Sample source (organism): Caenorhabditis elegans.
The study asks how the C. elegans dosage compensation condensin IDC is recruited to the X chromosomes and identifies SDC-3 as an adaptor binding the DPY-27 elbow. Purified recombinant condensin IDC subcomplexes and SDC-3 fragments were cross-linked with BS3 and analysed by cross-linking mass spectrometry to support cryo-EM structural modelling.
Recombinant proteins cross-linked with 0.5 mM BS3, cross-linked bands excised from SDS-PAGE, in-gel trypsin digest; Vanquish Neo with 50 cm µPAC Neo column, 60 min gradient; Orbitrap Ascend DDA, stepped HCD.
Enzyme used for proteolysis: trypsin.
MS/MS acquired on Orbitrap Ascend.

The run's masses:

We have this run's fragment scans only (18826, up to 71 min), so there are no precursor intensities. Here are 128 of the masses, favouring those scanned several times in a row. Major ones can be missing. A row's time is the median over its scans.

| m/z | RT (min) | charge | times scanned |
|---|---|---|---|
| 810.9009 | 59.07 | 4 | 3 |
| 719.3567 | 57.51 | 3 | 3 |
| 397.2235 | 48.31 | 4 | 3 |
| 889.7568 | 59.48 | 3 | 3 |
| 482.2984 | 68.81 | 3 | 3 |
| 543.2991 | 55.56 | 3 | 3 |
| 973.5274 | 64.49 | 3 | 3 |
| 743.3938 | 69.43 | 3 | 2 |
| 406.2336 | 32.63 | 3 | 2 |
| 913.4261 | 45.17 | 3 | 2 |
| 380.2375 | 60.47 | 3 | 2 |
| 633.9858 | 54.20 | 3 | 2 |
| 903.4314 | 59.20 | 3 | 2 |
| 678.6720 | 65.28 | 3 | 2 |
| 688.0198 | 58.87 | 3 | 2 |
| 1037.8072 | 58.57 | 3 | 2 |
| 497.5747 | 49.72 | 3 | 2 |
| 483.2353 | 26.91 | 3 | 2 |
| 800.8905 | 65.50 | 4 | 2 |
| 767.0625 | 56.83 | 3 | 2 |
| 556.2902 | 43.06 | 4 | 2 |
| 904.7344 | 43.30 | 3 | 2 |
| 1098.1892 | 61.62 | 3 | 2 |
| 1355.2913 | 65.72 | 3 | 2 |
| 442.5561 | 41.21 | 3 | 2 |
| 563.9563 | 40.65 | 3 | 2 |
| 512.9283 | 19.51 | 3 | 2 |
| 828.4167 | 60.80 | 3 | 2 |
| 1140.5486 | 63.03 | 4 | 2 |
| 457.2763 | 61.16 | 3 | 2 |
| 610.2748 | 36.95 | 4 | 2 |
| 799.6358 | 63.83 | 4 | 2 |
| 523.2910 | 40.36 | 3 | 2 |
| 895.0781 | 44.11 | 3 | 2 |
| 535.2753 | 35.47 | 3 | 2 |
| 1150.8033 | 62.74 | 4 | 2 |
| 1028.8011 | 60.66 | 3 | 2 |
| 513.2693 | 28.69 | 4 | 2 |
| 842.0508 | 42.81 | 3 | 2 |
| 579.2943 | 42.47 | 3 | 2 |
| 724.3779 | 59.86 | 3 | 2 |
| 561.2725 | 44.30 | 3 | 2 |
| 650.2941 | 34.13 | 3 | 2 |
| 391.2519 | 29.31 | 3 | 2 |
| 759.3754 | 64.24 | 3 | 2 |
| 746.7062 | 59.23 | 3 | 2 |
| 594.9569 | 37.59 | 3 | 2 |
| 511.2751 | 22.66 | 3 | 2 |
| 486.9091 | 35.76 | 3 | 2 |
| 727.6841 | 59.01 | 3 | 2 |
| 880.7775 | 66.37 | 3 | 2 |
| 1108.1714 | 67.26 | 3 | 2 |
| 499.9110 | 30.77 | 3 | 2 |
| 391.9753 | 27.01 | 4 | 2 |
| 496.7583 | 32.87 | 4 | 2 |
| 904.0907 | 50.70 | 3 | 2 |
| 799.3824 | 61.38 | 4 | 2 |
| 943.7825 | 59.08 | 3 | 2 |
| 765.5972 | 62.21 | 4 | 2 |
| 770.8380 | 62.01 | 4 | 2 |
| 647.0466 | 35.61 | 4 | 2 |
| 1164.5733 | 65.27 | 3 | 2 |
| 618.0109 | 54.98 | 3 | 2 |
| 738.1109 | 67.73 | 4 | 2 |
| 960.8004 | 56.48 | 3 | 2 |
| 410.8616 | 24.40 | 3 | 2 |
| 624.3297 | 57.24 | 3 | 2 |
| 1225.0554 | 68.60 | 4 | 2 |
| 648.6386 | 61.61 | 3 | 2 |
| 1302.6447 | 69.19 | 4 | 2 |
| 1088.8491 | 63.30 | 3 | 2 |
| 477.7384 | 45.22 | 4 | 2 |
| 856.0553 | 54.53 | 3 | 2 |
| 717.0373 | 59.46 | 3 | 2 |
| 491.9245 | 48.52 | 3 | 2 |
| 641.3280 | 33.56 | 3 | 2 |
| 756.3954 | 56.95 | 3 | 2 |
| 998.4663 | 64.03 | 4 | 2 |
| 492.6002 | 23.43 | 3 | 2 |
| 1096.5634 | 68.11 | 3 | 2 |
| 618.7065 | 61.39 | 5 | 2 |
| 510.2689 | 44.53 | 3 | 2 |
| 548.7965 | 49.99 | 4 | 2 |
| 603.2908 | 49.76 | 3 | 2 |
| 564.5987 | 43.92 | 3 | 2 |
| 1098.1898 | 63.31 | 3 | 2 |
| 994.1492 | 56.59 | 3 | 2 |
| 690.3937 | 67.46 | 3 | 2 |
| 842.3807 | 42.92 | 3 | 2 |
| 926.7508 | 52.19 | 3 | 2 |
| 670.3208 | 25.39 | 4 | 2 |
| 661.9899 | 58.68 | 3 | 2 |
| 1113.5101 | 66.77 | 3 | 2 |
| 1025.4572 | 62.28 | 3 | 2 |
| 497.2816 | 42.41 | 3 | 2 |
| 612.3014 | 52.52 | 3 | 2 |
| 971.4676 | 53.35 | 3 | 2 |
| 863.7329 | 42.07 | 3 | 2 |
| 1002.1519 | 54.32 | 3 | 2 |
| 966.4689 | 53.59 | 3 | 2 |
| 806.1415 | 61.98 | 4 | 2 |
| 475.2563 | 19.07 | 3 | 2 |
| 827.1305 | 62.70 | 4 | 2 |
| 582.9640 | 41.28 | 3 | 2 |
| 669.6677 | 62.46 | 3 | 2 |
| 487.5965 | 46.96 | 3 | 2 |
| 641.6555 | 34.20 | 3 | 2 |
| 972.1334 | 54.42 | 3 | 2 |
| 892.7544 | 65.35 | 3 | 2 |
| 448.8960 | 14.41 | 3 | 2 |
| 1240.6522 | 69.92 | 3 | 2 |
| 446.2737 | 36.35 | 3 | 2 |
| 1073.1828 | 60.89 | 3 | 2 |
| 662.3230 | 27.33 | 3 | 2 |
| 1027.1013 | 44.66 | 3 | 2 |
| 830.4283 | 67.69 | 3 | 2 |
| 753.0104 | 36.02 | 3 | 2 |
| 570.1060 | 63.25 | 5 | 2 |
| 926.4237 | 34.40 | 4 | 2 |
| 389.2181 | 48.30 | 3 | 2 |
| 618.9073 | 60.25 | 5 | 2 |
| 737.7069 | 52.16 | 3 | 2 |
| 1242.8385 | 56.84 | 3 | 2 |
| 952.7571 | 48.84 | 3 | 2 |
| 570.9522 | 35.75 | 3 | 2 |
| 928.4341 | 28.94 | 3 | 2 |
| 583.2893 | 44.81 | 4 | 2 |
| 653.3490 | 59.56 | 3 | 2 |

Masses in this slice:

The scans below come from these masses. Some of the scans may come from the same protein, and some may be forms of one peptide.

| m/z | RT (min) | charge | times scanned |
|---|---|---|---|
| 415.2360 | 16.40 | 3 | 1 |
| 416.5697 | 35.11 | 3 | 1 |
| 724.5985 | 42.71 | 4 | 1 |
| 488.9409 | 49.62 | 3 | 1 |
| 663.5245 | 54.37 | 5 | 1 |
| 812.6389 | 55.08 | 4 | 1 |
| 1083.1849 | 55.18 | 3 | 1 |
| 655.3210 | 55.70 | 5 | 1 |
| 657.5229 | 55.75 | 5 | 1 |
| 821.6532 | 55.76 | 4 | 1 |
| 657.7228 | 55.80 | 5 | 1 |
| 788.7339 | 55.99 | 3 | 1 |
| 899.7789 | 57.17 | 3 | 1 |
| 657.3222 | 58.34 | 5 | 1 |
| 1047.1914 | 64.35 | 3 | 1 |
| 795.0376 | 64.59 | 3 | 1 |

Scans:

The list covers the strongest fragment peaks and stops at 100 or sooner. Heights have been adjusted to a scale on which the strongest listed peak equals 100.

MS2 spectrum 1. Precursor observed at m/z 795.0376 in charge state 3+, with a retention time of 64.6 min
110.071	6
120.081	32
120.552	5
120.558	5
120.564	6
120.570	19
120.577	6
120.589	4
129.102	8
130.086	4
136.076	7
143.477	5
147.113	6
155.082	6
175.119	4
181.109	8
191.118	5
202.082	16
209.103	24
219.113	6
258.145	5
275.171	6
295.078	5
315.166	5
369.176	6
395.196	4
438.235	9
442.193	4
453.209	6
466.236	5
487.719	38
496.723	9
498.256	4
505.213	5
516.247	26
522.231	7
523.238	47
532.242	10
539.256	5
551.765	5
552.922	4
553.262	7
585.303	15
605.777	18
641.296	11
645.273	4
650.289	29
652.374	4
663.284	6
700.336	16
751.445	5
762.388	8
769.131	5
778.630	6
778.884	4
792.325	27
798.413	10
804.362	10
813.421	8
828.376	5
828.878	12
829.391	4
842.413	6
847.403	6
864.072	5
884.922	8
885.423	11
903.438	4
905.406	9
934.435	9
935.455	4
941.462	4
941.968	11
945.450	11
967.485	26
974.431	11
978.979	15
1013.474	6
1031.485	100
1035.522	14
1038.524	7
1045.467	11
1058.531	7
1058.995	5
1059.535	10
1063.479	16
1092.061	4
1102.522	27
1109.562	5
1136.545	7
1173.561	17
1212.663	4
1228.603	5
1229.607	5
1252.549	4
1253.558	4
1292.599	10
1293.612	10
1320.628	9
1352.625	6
Call: M[Dioxidation]MPLSAEISAFAAPSFFSAM[Oxidation]TK (confidence 60%) or MM[Dioxidation]PLSAEISAFAAPSFFSAM[Oxidation]TK (confidence 30%)
The peaks do not settle the modification site.
Peak assignments under the best match: immonium F 120.081 | y1-H2O 129.102 | y1-NH3 130.086 | y1 147.113 | b2 295.078 | y3 395.196 | y4 466.236 | internal PLSAE 498.256 | b4 505.213 | y9++ 516.247 | y10++ 551.765 | y5 553.262 | b6-H2O 645.273 | b6 663.284 | y6 700.336 | b7 792.325 | y7-H2O 829.391 | y7 847.403 | b8 905.406 | y8 934.435 | y9-CH4SO 967.485 | b9-H2O 974.431 | y9-H2O 1013.474 | y9 1031.485 | y10-CH4SO 1038.524 | b10-H2O 1045.467 | b10 1063.479 | y10 1102.522 | y11-CH4SO 1109.562 | y11 1173.561 | y12 1320.628 | b13 1352.625

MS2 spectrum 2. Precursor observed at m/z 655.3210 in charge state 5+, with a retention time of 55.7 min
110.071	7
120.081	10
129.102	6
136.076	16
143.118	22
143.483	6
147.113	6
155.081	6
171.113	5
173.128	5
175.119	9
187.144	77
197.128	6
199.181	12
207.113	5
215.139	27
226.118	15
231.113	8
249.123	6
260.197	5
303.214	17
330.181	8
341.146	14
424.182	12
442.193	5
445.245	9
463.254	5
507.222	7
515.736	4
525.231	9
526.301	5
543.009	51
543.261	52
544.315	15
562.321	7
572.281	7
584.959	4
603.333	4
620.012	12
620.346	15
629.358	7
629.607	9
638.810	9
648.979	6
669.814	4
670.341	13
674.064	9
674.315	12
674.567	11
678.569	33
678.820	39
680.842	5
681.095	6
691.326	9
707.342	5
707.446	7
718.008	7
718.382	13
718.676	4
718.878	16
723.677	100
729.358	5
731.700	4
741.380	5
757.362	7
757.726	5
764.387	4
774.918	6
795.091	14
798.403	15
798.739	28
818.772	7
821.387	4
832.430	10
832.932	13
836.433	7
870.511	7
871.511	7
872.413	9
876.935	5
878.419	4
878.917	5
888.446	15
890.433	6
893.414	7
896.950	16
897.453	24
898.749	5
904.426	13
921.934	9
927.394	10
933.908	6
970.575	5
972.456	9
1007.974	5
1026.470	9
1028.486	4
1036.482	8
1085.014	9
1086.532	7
Call: TIFTVPQDTTPGATSNDLHHLVSVM[Dioxidation]C[Carbamidomethyl]DKR (confidence 85%) or something else (confidence 15%)
Peak assignments: immonium H 110.071 | immonium F 120.081 | y1 175.119 | a2 187.144 | b2-H2O 197.128 | b2 215.139 | internal PGA 226.118 | y2 303.214 | internal PQD 341.146 | internal PQDT 442.193 | b4-H2O 445.245 | b4 463.254 | b5-H2O 544.315 | b5 562.321 | y10++ 638.810 | y18+++ 691.326 | y11++ 707.342 | y19+++ 723.677 | y20+++ 757.362 | y13++ 821.387 | y14++ 878.419 | y14++ isotope 878.917 | y24+++ 904.426 | y15++ 921.934 | y7 927.394 | y16++ 972.456 | y17++ 1007.974 | y8 1026.470 | y18++ 1036.482 | y19++ 1085.014 | b10-H2O 1086.532

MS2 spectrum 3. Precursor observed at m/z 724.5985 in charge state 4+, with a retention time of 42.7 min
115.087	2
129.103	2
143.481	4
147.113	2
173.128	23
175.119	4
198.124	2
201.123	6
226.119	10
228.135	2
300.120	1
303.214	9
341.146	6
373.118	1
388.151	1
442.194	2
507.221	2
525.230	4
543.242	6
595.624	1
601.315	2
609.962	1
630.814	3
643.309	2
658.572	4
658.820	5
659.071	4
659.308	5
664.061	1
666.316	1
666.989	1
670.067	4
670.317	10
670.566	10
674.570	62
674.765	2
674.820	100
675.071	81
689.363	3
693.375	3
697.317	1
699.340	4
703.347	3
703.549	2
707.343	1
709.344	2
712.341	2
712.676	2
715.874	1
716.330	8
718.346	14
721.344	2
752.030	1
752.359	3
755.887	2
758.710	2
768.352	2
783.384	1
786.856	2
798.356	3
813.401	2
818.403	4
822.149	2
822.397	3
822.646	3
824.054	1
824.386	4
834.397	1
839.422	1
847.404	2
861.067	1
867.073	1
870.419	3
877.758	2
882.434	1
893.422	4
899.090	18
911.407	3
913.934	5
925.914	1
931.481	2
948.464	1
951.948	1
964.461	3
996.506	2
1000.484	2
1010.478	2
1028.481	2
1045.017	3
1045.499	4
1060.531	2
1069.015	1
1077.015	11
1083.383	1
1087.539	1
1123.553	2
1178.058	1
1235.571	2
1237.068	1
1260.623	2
Call: TVPQDTTPGATSNDLHHLVSVM[Oxidation]C[Carbamidomethyl]DKR (confidence 99%)
Peak assignments: a2 173.128 | y1 175.119 | b2 201.123 | internal PGA 226.119 | y2 303.214 | internal PQD 341.146 | internal PQDT 442.194 | internal PQDTT 543.242 | y10++ 630.814 | y16+++ 643.309 | y17+++ 666.989 | y24++++ 674.570 | y24++++ isotope 674.820 | y24++++ 2nd isotope 675.071 | y11++ 699.340 | y19+++ 718.346 | y20+++ 752.030 | y20+++ isotope 752.359 | y12++ 755.887 | y13++ 813.401 | b8-H2O 822.397 | y22+++ 824.054 | y22+++ isotope 824.386 | y7-CH4SO 847.404 | y14++ 870.419 | y24+++ 899.090 | y7 911.407 | y15++ 913.934 | y16++ 964.461 | y8 1010.478 | y18++ 1028.481 | y19-CH4SO++ 1045.017 | y19++ 1077.015 | y9 1123.553 | y21++ 1178.058 | y22++ 1235.571 | y10 1260.623

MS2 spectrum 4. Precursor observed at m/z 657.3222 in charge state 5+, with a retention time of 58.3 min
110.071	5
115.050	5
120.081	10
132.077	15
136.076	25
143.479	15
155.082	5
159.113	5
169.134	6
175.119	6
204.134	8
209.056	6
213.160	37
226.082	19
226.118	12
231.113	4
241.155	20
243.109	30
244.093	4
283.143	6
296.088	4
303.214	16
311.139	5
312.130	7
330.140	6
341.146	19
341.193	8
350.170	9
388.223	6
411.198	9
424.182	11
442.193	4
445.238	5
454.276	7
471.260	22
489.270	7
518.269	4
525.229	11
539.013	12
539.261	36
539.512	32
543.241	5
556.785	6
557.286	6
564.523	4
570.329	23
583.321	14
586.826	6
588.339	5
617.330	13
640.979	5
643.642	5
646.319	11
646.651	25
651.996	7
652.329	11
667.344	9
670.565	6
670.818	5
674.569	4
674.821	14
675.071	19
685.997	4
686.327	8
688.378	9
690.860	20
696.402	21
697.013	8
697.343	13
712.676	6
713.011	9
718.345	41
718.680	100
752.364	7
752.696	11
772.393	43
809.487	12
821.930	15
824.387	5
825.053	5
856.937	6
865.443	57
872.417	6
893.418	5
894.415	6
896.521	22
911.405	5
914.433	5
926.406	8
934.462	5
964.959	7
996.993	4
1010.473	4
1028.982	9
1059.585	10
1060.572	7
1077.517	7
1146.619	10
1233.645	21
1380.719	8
Call: [Delta:H(2)C(2)]-TIFTVPQDTTPGATSNDLHHLVSVM[Oxidation]C[Carbamidomethyl]DKR (confidence 35%) or something else (confidence 65%)
Peak assignments: immonium H 110.071 | immonium F 120.081 | y1 175.119 | a2 213.160 | b2 241.155 | y2 303.214 | b3 388.223 | b4-H2O 471.260 | b4 489.270 | b5-H2O 570.329 | b5 588.339 | y18+++ 685.997 | y18+++ isotope 686.327 | y19+++ 718.345 | y19+++ isotope 718.680 | y7 911.405 | y8 1010.473

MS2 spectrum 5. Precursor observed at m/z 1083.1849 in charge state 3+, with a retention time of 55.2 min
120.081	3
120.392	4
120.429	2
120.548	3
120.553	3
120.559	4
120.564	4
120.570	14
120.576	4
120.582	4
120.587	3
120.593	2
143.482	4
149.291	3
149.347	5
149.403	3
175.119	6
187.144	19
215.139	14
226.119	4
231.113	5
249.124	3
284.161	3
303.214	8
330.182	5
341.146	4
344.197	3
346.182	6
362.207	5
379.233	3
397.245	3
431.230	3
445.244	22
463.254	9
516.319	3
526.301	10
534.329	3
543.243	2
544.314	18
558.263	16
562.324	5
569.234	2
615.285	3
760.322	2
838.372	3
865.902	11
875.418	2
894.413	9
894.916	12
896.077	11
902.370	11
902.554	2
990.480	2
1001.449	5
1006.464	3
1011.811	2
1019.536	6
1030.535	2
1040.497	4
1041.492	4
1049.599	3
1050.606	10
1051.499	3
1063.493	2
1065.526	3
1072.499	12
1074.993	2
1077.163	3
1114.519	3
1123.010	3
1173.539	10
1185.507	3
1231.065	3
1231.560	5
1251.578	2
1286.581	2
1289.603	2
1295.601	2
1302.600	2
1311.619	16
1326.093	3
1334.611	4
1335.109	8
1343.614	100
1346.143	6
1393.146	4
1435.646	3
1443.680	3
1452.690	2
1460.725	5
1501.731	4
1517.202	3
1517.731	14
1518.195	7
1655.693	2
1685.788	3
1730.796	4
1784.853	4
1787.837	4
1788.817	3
Compared with scan 2, this peptide measures about 25.04 Da lighter. The peaks in common include scan 2's b2, b4, b5, y1 and y2. Shifted by that mass, divided by the ion's charge: scan 2's y7 to 902.370, y8 to 1001.449, y14++ to 865.902, y19++ to 1072.499.
Call: TIFTVPQDTTPGATSNDLHHLVSVM[Oxidation]C[Trioxidation]DKR (confidence 85%) or something else (confidence 15%)
Peak assignments: immonium F 120.081 | y1 175.119 | a2 187.144 | b2 215.139 | internal PQ 226.119 | internal FT-H2O 231.113 | internal FT 249.124 | y2 303.214 | internal PQD 341.146 | b3-H2O 344.197 | b3 362.207 | b4-H2O 445.244 | b4 463.254 | a5 534.329 | internal PQDTT 543.243 | b5-H2O 544.314 | b5 562.324 | y4 569.234 | y7-CH4SO 838.372 | y14++ 865.902 | y7 902.370 | b19-NH3++ 990.480 | y8 1001.449 | y27+++ 1011.811 | y19-CH4SO++ 1040.497 | y19-H2O++ 1063.493 | y19++ 1072.499 | y9 1114.519 | y20++ 1123.010 | y21++ 1173.539 | y22++ 1231.065 | y22++ isotope 1231.560 | y10 1251.578 | y23-NH3++ 1286.581 | y24-CH4SO++ 1311.619 | y24-H2O++ 1334.611 | y24-NH3++ 1335.109 | y24++ 1343.614 | y25++ 1393.146 | y26++ 1443.680 | y12 1501.731 | y27++ 1517.202 | b15 1517.731 | y14 1730.796

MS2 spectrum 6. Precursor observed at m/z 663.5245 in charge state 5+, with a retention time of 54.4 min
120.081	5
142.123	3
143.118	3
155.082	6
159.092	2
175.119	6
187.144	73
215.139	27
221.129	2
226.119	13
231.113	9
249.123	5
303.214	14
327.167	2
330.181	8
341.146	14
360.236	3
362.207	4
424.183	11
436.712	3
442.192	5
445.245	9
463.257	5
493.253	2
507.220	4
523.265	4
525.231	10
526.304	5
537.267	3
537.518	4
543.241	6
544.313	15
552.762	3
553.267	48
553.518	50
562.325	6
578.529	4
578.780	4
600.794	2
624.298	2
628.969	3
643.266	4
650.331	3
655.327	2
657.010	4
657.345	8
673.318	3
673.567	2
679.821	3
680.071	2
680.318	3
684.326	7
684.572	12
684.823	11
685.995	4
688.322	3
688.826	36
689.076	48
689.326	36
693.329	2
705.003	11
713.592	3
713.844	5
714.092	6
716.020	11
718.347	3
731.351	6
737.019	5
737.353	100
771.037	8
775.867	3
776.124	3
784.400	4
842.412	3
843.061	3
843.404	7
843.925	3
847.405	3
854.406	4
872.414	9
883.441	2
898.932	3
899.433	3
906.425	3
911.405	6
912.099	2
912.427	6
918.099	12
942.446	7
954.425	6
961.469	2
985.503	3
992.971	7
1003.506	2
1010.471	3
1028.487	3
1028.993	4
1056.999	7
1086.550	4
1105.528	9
Call: TIFTVPQDTTPGATSNDLHH[Carbamidomethyl]LVSVM[Oxidation]C[Carbamidomethyl]DKR (confidence 35%) or TIFTVPQDTTPGATSNDLH[Carbamidomethyl]HLVSVM[Oxidation]C[Carbamidomethyl]DKR (confidence 35%) or something else (confidence 30%)
The peaks do not settle the modification site.
Peak assignments under the best match: immonium F 120.081 | internal PG 155.082 | y1 175.119 | a2 187.144 | b2 215.139 | internal FT-CO 221.129 | internal PQ 226.119 | internal FT-H2O 231.113 | internal FT 249.123 | y2 303.214 | internal TPGA 327.167 | internal PQD 341.146 | b3 362.207 | internal PQDT 442.192 | b4-H2O 445.245 | b4 463.257 | y12+++ 523.265 | internal PQDTT 543.241 | b5-H2O 544.313 | b5 562.325 | y17+++ 685.995 | y18+++ 705.003 | y19+++ 737.353 | y20+++ 771.037 | y12++ 784.400 | y22+++ 843.061 | y7-CH4SO 847.405 | y14++ 898.932 | y14++ isotope 899.433 | y7 911.405 | y24+++ 918.099 | y15++ 942.446 | b9-H2O 985.503 | y16++ 992.971 | b9 1003.506 | y8 1010.471 | y17++ 1028.487 | y17++ isotope 1028.993 | y18++ 1056.999 | b10-H2O 1086.550 | y19++ 1105.528

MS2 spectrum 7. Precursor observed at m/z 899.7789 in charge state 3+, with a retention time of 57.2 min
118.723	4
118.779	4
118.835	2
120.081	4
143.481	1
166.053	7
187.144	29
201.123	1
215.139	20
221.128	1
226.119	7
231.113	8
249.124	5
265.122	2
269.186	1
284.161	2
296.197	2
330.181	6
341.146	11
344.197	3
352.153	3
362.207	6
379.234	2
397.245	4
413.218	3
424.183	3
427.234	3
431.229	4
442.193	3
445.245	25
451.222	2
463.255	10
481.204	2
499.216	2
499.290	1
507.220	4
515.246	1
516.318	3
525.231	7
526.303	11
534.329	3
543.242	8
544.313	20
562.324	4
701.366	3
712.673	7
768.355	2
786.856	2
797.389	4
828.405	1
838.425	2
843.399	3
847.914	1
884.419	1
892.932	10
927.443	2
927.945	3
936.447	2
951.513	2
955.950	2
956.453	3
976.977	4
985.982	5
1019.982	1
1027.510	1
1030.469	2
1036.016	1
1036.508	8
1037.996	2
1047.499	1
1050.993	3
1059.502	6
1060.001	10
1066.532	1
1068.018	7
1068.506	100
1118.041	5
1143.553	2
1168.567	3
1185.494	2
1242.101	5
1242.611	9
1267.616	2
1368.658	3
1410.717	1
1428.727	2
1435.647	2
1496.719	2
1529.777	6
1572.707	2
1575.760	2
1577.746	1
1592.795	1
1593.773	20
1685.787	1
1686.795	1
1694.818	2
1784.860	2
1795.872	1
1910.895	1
Against scan 5, this peptide measures about 550.22 Da lighter. The peaks in common include scan 5's b2, b3, b4 and b5. Moved by the same mass, divided by the ion's charge: that scan's y7 to 352.153 (y3 here), y8 to 451.222 (y4 here), y10 to 701.366 (y6 here), y12 to 951.513 (y8 here), y19++ to 797.389 (y15++ here).
Call: TIFTVPQDTTPGATSNDLHHLVSVM[Oxidation] (confidence 99%)
Peak assignments: immonium F 120.081 | y1 166.053 | a2 187.144 | y2-CH4SO 201.123 | b2 215.139 | internal FT-CO 221.128 | internal PQ 226.119 | internal FT-H2O 231.113 | internal FT 249.124 | y2 265.122 | internal PQD 341.146 | b3-H2O 344.197 | y3 352.153 | b3 362.207 | internal PQDT 442.193 | b4-H2O 445.245 | y4 451.222 | b4 463.255 | a5 534.329 | internal PQDTT 543.242 | b5-H2O 544.313 | b5 562.324 | y6 701.366 | y15++ 797.389 | y23+++ 828.405 | y7 838.425 | y16++ 847.914 | y8 951.513 | y18++ 955.950 | y18++ isotope 956.453 | y19++ 1019.982 | y20-CH4SO++ 1036.508 | y20-H2O++ 1059.502 | y20-NH3++ 1060.001 | y9 1066.532 | y20++ 1068.506 | y21++ 1118.041 | y22++ 1168.567 | y23++ 1242.101 | y23++ isotope 1242.611 | y11 1267.616 | y12 1368.658 | y14 1496.719 | y15-CH4SO 1529.777 | y15-H2O 1575.760 | y15 1593.773 | y16 1694.818 | y17 1795.872 | y18 1910.895

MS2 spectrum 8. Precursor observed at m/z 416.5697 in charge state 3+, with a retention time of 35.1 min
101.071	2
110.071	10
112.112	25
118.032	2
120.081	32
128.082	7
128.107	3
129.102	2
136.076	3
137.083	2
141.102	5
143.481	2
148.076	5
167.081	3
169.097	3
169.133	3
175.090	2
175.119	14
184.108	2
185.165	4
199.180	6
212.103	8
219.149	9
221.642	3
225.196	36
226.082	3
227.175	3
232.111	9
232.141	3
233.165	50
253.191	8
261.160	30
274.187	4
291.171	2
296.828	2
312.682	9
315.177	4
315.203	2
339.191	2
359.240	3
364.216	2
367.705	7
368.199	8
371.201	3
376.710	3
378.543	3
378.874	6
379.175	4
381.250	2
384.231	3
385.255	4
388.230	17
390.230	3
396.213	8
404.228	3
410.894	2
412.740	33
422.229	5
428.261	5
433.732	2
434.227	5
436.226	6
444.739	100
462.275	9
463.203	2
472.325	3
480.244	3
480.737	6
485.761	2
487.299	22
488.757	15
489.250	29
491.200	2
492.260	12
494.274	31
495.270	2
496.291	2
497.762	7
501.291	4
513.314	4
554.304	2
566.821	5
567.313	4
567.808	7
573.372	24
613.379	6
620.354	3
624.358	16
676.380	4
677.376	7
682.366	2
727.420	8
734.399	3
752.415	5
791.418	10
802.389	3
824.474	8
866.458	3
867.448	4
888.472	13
Call: LFVPNK[Carbamidomethyl]LM[Oxidation]GR (confidence 90%)
Peak assignments: immonium F 120.081 | y1 175.119 | y2 232.141 | a2 233.165 | b2 261.160 | y7+++ 296.828 | y3-CH4SO 315.177 | y5++ 339.191 | y6-CH4SO++ 364.216 | y9+++ 378.874 | y3 379.175 | y6++ 396.213 | p-NH3+++ 410.894 | y7-CH4SO++ 412.740 | y4-CH4SO 428.261 | y7-NH3++ 436.226 | y7++ 444.739 | y8-CH4SO++ 462.275 | y8-NH3++ 485.761 | y4 492.260 | y8++ 494.274 | internal VPNK[Carbamidomethyl] 496.291 | y9++ 567.808 | y5-CH4SO 613.379 | y5 677.376 | y6-CH4SO 727.420 | y6 791.418 | y7-CH4SO 824.474 | y7 888.472

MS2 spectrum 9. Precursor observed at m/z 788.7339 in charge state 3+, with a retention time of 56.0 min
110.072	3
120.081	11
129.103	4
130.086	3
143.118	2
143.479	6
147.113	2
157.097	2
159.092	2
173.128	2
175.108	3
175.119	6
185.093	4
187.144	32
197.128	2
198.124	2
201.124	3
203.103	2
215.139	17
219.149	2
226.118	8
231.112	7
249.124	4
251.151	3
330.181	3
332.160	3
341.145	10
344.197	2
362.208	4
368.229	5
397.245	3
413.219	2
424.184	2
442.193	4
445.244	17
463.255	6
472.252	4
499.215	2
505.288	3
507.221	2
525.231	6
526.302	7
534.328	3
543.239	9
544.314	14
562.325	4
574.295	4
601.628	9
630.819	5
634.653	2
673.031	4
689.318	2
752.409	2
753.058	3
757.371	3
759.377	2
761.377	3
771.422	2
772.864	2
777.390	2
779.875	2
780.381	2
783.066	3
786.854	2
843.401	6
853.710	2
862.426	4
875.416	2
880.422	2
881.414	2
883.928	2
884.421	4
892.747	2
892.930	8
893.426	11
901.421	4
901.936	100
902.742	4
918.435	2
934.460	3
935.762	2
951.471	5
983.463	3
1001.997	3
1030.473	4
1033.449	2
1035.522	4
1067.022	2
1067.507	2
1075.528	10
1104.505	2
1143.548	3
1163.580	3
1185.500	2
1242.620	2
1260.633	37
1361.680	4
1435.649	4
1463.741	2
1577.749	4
Against scan 7, this peptide measures about 333.14 Da lighter. The peaks in common include scan 7's b2, b3, b4 and b5. Moved by the same mass: scan 7's y6 to 368.229 (y3 here), y7 to 505.288 (y4 here), y12 to 1035.522 (y9 here), y14 to 1163.580 (y11 here), y15 to 1260.633 (y12 here).
Call: TIFTVPQDTTPGATSNDLHHLV (confidence 99%)
Peak assignments: immonium H 110.072 | immonium F 120.081 | internal TV-CO 173.128 | internal TT-CO 175.108 | internal TT-H2O 185.093 | a2 187.144 | b2-H2O 197.128 | internal PQ-CO 198.124 | internal TV 201.124 | internal TT 203.103 | b2 215.139 | internal PQ 226.118 | internal FT-H2O 231.112 | internal FT 249.124 | internal LH 251.151 | internal PQD 341.145 | b3-H2O 344.197 | b3 362.208 | y3 368.229 | internal PQDT 442.193 | b4-H2O 445.244 | b4 463.255 | y4 505.288 | a5 534.328 | internal PQDTT 543.239 | b5-H2O 544.314 | b5 562.325 | y12++ 630.819 | y15-H2O++ 780.381 | y17-H2O++ 892.930 | y17-NH3++ 893.426 | y17++ 901.936 | y18++ 951.471 | y19++ 1001.997 | y9 1035.522 | y20-NH3++ 1067.022 | b20++ 1067.507 | y20++ 1075.528 | y11 1163.580 | y12-H2O 1242.620 | y12 1260.633 | y13 1361.680 | y15 1577.749

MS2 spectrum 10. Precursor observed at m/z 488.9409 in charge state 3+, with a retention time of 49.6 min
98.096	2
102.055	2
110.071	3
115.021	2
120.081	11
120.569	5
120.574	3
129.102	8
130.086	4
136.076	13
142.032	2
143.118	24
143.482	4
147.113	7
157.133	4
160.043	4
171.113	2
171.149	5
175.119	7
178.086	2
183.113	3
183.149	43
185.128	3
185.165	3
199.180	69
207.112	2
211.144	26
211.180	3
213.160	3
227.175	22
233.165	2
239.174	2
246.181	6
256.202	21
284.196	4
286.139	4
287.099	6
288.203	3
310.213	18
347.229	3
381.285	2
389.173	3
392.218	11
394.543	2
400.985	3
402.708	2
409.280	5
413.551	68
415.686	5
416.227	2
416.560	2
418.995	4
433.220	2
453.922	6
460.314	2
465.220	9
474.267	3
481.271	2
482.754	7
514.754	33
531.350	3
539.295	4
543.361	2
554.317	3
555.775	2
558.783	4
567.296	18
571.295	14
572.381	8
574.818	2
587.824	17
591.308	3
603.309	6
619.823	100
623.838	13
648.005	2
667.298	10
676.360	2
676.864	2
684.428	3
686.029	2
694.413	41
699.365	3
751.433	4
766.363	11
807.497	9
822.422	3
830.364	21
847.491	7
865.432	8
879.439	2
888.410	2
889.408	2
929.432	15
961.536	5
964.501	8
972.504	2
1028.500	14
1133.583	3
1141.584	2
Call: LLPIVVYGM[Oxidation]RC[Carbamidomethyl]K (confidence 99%)
Peak assignments: y1-H2O 129.102 | y1-NH3 130.086 | immonium Y 136.076 | y1 147.113 | a2 199.180 | b2 227.175 | internal PIV 310.213 | internal PIVV 409.280 | y10+++ 413.551 | y6++ 415.686 | y7-CH4SO++ 433.220 | y7++ 465.220 | y8-CH4SO++ 482.754 | y8++ 514.754 | y9-CH4SO++ 539.295 | y9++ 571.295 | y10-CH4SO++ 587.824 | y10++ 619.823 | y5 667.298 | y11++ 676.360 | y11++ isotope 676.864 | y6-CH4SO 766.363 | y6 830.364 | y7-CH4SO 865.432 | y7 929.432 | y8-CH4SO 964.501 | y8 1028.500 | y9 1141.584

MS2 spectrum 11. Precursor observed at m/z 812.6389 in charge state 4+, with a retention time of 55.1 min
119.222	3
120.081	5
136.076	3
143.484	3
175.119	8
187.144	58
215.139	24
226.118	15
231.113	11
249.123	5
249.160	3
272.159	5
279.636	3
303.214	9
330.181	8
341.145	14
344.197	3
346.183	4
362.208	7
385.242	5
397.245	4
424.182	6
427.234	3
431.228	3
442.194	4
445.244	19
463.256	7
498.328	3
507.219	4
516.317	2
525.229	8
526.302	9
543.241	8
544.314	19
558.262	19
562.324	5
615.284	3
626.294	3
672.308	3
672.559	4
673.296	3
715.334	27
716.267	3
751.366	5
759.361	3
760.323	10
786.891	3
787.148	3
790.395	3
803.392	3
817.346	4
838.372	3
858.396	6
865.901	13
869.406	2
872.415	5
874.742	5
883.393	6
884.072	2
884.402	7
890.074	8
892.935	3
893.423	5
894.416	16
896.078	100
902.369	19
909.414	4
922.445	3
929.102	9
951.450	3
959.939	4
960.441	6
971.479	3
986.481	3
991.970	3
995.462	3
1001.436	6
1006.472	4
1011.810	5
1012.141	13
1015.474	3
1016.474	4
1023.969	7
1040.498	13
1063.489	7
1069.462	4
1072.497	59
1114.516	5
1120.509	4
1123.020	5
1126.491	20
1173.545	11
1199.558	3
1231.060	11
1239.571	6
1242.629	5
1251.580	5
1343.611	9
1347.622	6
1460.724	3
The same neutral mass as scan 5, in a different charge state and at about the same time. The peaks in common include that scan's y10, y14++, y19++, y20++, y21++, y22++, y24++ and y27+++.
Call: TIFTVPQDTTPGATSNDLHHLVSVM[Oxidation]C[Trioxidation]DKR (confidence 85%) or something else (confidence 15%)
Peak assignments: immonium F 120.081 | y1 175.119 | a2 187.144 | b2 215.139 | internal PQ 226.118 | internal FT-H2O 231.113 | internal FT 249.123 | y2 303.214 | internal PQD 341.145 | b3-H2O 344.197 | b3 362.208 | internal PQDT 442.194 | b4-H2O 445.244 | b4 463.256 | internal PQDTT 543.241 | b5-H2O 544.314 | b5 562.324 | y10++ 626.294 | y19+++ 715.334 | y5 716.267 | y12++ 751.366 | y7-CH4SO 838.372 | y14++ 865.901 | y24+++ 896.078 | y7 902.369 | y15++ 909.414 | y25+++ 929.102 | y16++ 959.939 | y16++ isotope 960.441 | b9-NH3 986.481 | y18-CH4SO++ 991.970 | y17++ 995.462 | y8 1001.436 | y27+++ 1011.810 | y27+++ isotope 1012.141 | y18++ 1023.969 | y19-CH4SO++ 1040.498 | y19-H2O++ 1063.489 | y19++ 1072.497 | y9 1114.516 | y20++ 1123.020 | y21++ 1173.545 | y22++ 1231.060 | y10 1251.580 | y24++ 1343.611

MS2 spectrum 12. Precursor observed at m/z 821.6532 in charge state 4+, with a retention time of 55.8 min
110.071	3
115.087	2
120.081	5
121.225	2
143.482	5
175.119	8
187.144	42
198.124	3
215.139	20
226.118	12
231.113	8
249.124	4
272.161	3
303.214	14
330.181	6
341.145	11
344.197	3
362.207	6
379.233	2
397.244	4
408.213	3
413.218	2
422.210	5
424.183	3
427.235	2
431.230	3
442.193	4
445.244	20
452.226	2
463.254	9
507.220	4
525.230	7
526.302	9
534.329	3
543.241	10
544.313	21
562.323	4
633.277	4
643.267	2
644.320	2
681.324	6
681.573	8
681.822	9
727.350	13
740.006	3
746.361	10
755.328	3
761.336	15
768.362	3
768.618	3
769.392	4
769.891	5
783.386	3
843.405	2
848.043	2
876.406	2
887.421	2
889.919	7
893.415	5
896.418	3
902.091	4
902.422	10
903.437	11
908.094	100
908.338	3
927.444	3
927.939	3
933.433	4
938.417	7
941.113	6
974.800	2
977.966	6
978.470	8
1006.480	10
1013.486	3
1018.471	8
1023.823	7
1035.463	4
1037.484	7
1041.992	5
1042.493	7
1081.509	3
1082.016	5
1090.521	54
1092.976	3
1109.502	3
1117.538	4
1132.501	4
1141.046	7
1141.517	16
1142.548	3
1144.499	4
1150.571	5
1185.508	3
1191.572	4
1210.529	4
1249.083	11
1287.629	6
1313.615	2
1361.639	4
Call: unknown

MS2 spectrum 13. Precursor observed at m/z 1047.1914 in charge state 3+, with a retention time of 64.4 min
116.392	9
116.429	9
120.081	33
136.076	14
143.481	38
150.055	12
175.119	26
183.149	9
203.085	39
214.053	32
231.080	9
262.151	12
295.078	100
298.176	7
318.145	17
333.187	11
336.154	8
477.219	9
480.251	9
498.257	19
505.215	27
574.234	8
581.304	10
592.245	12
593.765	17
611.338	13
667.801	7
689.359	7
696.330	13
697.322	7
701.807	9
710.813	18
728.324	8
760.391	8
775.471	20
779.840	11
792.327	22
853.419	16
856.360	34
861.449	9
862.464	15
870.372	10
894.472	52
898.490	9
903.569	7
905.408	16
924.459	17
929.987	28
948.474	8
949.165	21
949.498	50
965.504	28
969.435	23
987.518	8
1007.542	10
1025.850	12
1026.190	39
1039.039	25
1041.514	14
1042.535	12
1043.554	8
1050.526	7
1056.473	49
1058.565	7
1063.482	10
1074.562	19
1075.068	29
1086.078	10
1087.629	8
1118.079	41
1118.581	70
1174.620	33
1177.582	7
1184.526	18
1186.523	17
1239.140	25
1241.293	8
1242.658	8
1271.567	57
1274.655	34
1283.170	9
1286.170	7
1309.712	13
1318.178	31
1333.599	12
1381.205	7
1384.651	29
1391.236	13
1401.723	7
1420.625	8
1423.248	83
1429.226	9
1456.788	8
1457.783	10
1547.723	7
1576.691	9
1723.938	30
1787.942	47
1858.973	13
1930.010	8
Call: MM[Dioxidation]PLSAEISAFAAPSFFSAM[Oxidation]TKSSSILLR (confidence 60%) or M[Dioxidation]MPLSAEISAFAAPSFFSAM[Oxidation]TKSSSILLR (confidence 30%)
The peaks do not settle the modification site.
Peak assignments under the best match: immonium F 120.081 | y1 175.119 | b2 295.078 | internal PLS 298.176 | a4 477.219 | internal PLSAE 498.257 | b4 505.215 | b5-H2O 574.234 | b5 592.245 | internal PLSAEI 611.338 | y7 775.471 | b7 792.327 | y16++ 894.472 | y8 903.569 | b8 905.408 | y17++ 929.987 | y27+++ 949.165 | y27+++ isotope 949.498 | y18++ 965.504 | p-CH4SO+++ 1025.850 | p-CH4SO+++ isotope 1026.190 | y19++ 1039.039 | p-NH3+++ 1041.514 | b10 1063.482 | y20++ 1074.562 | y20++ isotope 1075.068 | y21-CH4SO++ 1086.078 | y21++ 1118.079 | y21++ isotope 1118.581 | y22++ 1174.620 | y23++ 1239.140 | y24-CH4SO++ 1242.658 | y24++ 1274.655 | y25-CH4SO++ 1286.170 | y12 1309.712 | y25++ 1318.178 | y27-CH4SO++ 1391.236 | y27++ 1423.248 | y13 1456.788 | y13 isotope 1457.783 | y16-CH4SO 1723.938 | y16 1787.942 | y17 1858.973 | y18 1930.010

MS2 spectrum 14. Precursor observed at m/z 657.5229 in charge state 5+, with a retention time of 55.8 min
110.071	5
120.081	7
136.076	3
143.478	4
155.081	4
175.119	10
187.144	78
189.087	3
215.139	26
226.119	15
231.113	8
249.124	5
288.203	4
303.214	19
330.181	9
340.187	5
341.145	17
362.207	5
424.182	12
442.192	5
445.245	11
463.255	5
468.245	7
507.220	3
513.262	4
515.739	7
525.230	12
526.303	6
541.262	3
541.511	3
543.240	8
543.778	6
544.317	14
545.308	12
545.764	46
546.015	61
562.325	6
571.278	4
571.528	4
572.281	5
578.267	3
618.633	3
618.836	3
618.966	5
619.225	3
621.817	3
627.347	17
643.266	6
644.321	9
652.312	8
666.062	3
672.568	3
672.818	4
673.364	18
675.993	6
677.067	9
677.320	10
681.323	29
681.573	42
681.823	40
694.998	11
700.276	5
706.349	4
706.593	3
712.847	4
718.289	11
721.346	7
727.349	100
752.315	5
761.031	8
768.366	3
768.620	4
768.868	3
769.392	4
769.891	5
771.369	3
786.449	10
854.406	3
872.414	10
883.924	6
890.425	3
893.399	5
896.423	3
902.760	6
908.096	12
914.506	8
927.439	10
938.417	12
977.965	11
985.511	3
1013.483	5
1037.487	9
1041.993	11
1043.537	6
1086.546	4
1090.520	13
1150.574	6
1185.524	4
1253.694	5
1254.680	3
Call: none found

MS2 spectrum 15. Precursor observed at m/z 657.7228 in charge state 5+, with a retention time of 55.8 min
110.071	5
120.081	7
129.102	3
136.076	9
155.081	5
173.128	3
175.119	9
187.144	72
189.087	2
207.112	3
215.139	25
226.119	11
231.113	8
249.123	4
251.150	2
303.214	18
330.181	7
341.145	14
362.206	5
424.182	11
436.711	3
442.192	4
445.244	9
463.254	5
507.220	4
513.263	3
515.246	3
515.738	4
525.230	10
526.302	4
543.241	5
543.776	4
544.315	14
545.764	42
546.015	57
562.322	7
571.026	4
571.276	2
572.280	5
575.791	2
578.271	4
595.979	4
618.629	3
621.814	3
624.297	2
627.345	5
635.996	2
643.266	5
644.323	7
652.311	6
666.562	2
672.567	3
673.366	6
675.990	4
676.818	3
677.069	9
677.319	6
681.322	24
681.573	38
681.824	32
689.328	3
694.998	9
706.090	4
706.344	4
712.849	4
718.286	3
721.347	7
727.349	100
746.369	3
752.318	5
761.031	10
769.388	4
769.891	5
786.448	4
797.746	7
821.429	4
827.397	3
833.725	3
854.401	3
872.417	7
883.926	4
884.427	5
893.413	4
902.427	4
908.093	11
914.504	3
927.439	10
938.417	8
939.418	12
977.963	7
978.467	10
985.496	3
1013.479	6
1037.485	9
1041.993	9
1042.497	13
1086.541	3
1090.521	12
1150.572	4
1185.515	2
Call: TIFTVPQDTTPGATSNDLHHLVS[Formyl]VM[Oxidation]C[Carbamidomethyl]DKR (confidence 40%) or something else (confidence 60%)
Peak assignments: immonium H 110.071 | immonium F 120.081 | y1 175.119 | a2 187.144 | b2 215.139 | internal PGA 226.119 | y2 303.214 | internal PQD 341.145 | b3 362.206 | internal PQDT 442.192 | b4-H2O 445.244 | b4 463.254 | internal PQDTT 543.241 | b5-H2O 544.315 | b5 562.322 | y4 578.271 | y12++ 769.891 | y13++ 827.397 | y14++ 884.427 | y7 939.418 | y16++ 978.467 | b9-H2O 985.496 | b28+++ 1037.485 | y18++ 1042.497 | b10-H2O 1086.541

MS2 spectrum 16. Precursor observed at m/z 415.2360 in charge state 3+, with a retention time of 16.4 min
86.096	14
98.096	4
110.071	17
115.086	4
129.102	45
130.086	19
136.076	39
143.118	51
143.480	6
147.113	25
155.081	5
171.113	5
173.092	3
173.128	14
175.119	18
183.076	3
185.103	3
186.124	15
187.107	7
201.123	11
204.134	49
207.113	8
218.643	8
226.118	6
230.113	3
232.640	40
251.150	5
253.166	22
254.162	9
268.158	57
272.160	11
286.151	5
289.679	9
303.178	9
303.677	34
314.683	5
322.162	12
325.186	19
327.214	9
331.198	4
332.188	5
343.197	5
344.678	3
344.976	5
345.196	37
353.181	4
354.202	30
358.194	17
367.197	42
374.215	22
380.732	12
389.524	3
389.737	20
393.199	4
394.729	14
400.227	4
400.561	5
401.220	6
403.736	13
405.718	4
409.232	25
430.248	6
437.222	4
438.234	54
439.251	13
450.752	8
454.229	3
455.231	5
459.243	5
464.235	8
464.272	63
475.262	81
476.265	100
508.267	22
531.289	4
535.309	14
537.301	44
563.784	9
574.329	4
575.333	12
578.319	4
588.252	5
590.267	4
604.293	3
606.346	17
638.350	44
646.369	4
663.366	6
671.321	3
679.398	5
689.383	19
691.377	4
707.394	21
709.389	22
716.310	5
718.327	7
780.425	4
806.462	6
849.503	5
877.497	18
Call: [Carbamidomethyl]-IRHAATVAYGK (confidence 85%) or something else (confidence 15%)
Peak assignments: immonium L/I 86.096 | immonium H 110.071 | y1-H2O 129.102 | y1-NH3 130.086 | immonium Y 136.076 | a1 143.118 | y1 147.113 | internal AT-H2O 155.081 | b1 171.113 | internal AT 173.092 | internal TV-CO 173.128 | y2-H2O 186.124 | y2-NH3 187.107 | internal TV 201.123 | y2 204.134 | b3++ 232.640 | b4++ 268.158 | internal ATV 272.160 | b5++ 303.677 | b2 327.214 | internal AATV 343.197 | b6-H2O++ 345.196 | b6++ 354.202 | y3 367.197 | b7-H2O++ 394.729 | b7++ 403.736 | p-H2O+++ 409.232 | b8-H2O++ 430.248 | y4 438.234 | b8++ 439.251 | y9++ 459.243 | b3 464.272 | b4 535.309 | y5 537.301 | b5 606.346 | y6 638.350 | a6 679.398 | b6-H2O 689.383 | y7-H2O 691.377 | b6 707.394 | y7 709.389 | y8 780.425 | b7 806.462 | a8 849.503 | b8 877.497

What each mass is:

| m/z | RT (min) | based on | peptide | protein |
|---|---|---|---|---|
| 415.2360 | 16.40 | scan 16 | [Carbamidomethyl]-IRHAATVAYGK | dpy-28 |
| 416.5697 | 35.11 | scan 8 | LFVPNK[Carbamidomethyl]LM[Oxidation]GR | dpy-28 |
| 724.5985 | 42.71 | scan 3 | TVPQDTTPGATSNDLHHLVSVM[Oxidation]C[Carbamidomethyl]DKR | dpy-28 |
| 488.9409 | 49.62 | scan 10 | LLPIVVYGM[Oxidation]RC[Carbamidomethyl]K | dpy-28 |
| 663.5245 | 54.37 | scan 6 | TIFTVPQDTTPGATSNDLHH[Carbamidomethyl]LVSVM[Oxidation]C[Carbamidomethyl]DKR (only a guess) | dpy-28, if the peptide is right |
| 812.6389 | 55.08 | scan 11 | TIFTVPQDTTPGATSNDLHHLVSVM[Oxidation]C[Trioxidation]DKR | dpy-28 |
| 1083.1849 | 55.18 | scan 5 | TIFTVPQDTTPGATSNDLHHLVSVM[Oxidation]C[Trioxidation]DKR | dpy-28 |
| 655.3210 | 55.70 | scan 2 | TIFTVPQDTTPGATSNDLHHLVSVM[Dioxidation]C[Carbamidomethyl]DKR | dpy-28 |
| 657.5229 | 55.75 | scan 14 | not assigned | - |
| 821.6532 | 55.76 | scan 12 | not assigned | - |
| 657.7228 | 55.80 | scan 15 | TIFTVPQDTTPGATSNDLHHLVS[Formyl]VM[Oxidation]C[Carbamidomethyl]DKR (only a guess) | dpy-28, if the peptide is right |
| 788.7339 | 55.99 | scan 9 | TIFTVPQDTTPGATSNDLHHLV | dpy-28 |
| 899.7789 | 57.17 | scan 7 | TIFTVPQDTTPGATSNDLHHLVSVM[Oxidation] | dpy-28 |
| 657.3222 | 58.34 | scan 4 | [Delta:H(2)C(2)]-TIFTVPQDTTPGATSNDLHHLVSVM[Oxidation]C[Carbamidomethyl]DKR (only a guess) | dpy-28, if the peptide is right |
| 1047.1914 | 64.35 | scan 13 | MM[Dioxidation]PLSAEISAFAAPSFFSAM[Oxidation]TKSSSILLR (site uncertain) | dpy-28 |
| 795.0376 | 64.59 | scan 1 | M[Dioxidation]MPLSAEISAFAAPSFFSAM[Oxidation]TK (site uncertain) | dpy-28 |

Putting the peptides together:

- Scans 1, 2, 3, 5, 7, 8, 9, 10, 11, 13 and 16: 9 peptides of Condensin complex subunit 1 (dpy-28, Q9U2M1). These scans cover residues 1085-1135 and 1141-1180 of its 1499 residues. Scans 4, 6 and 15 may belong here too.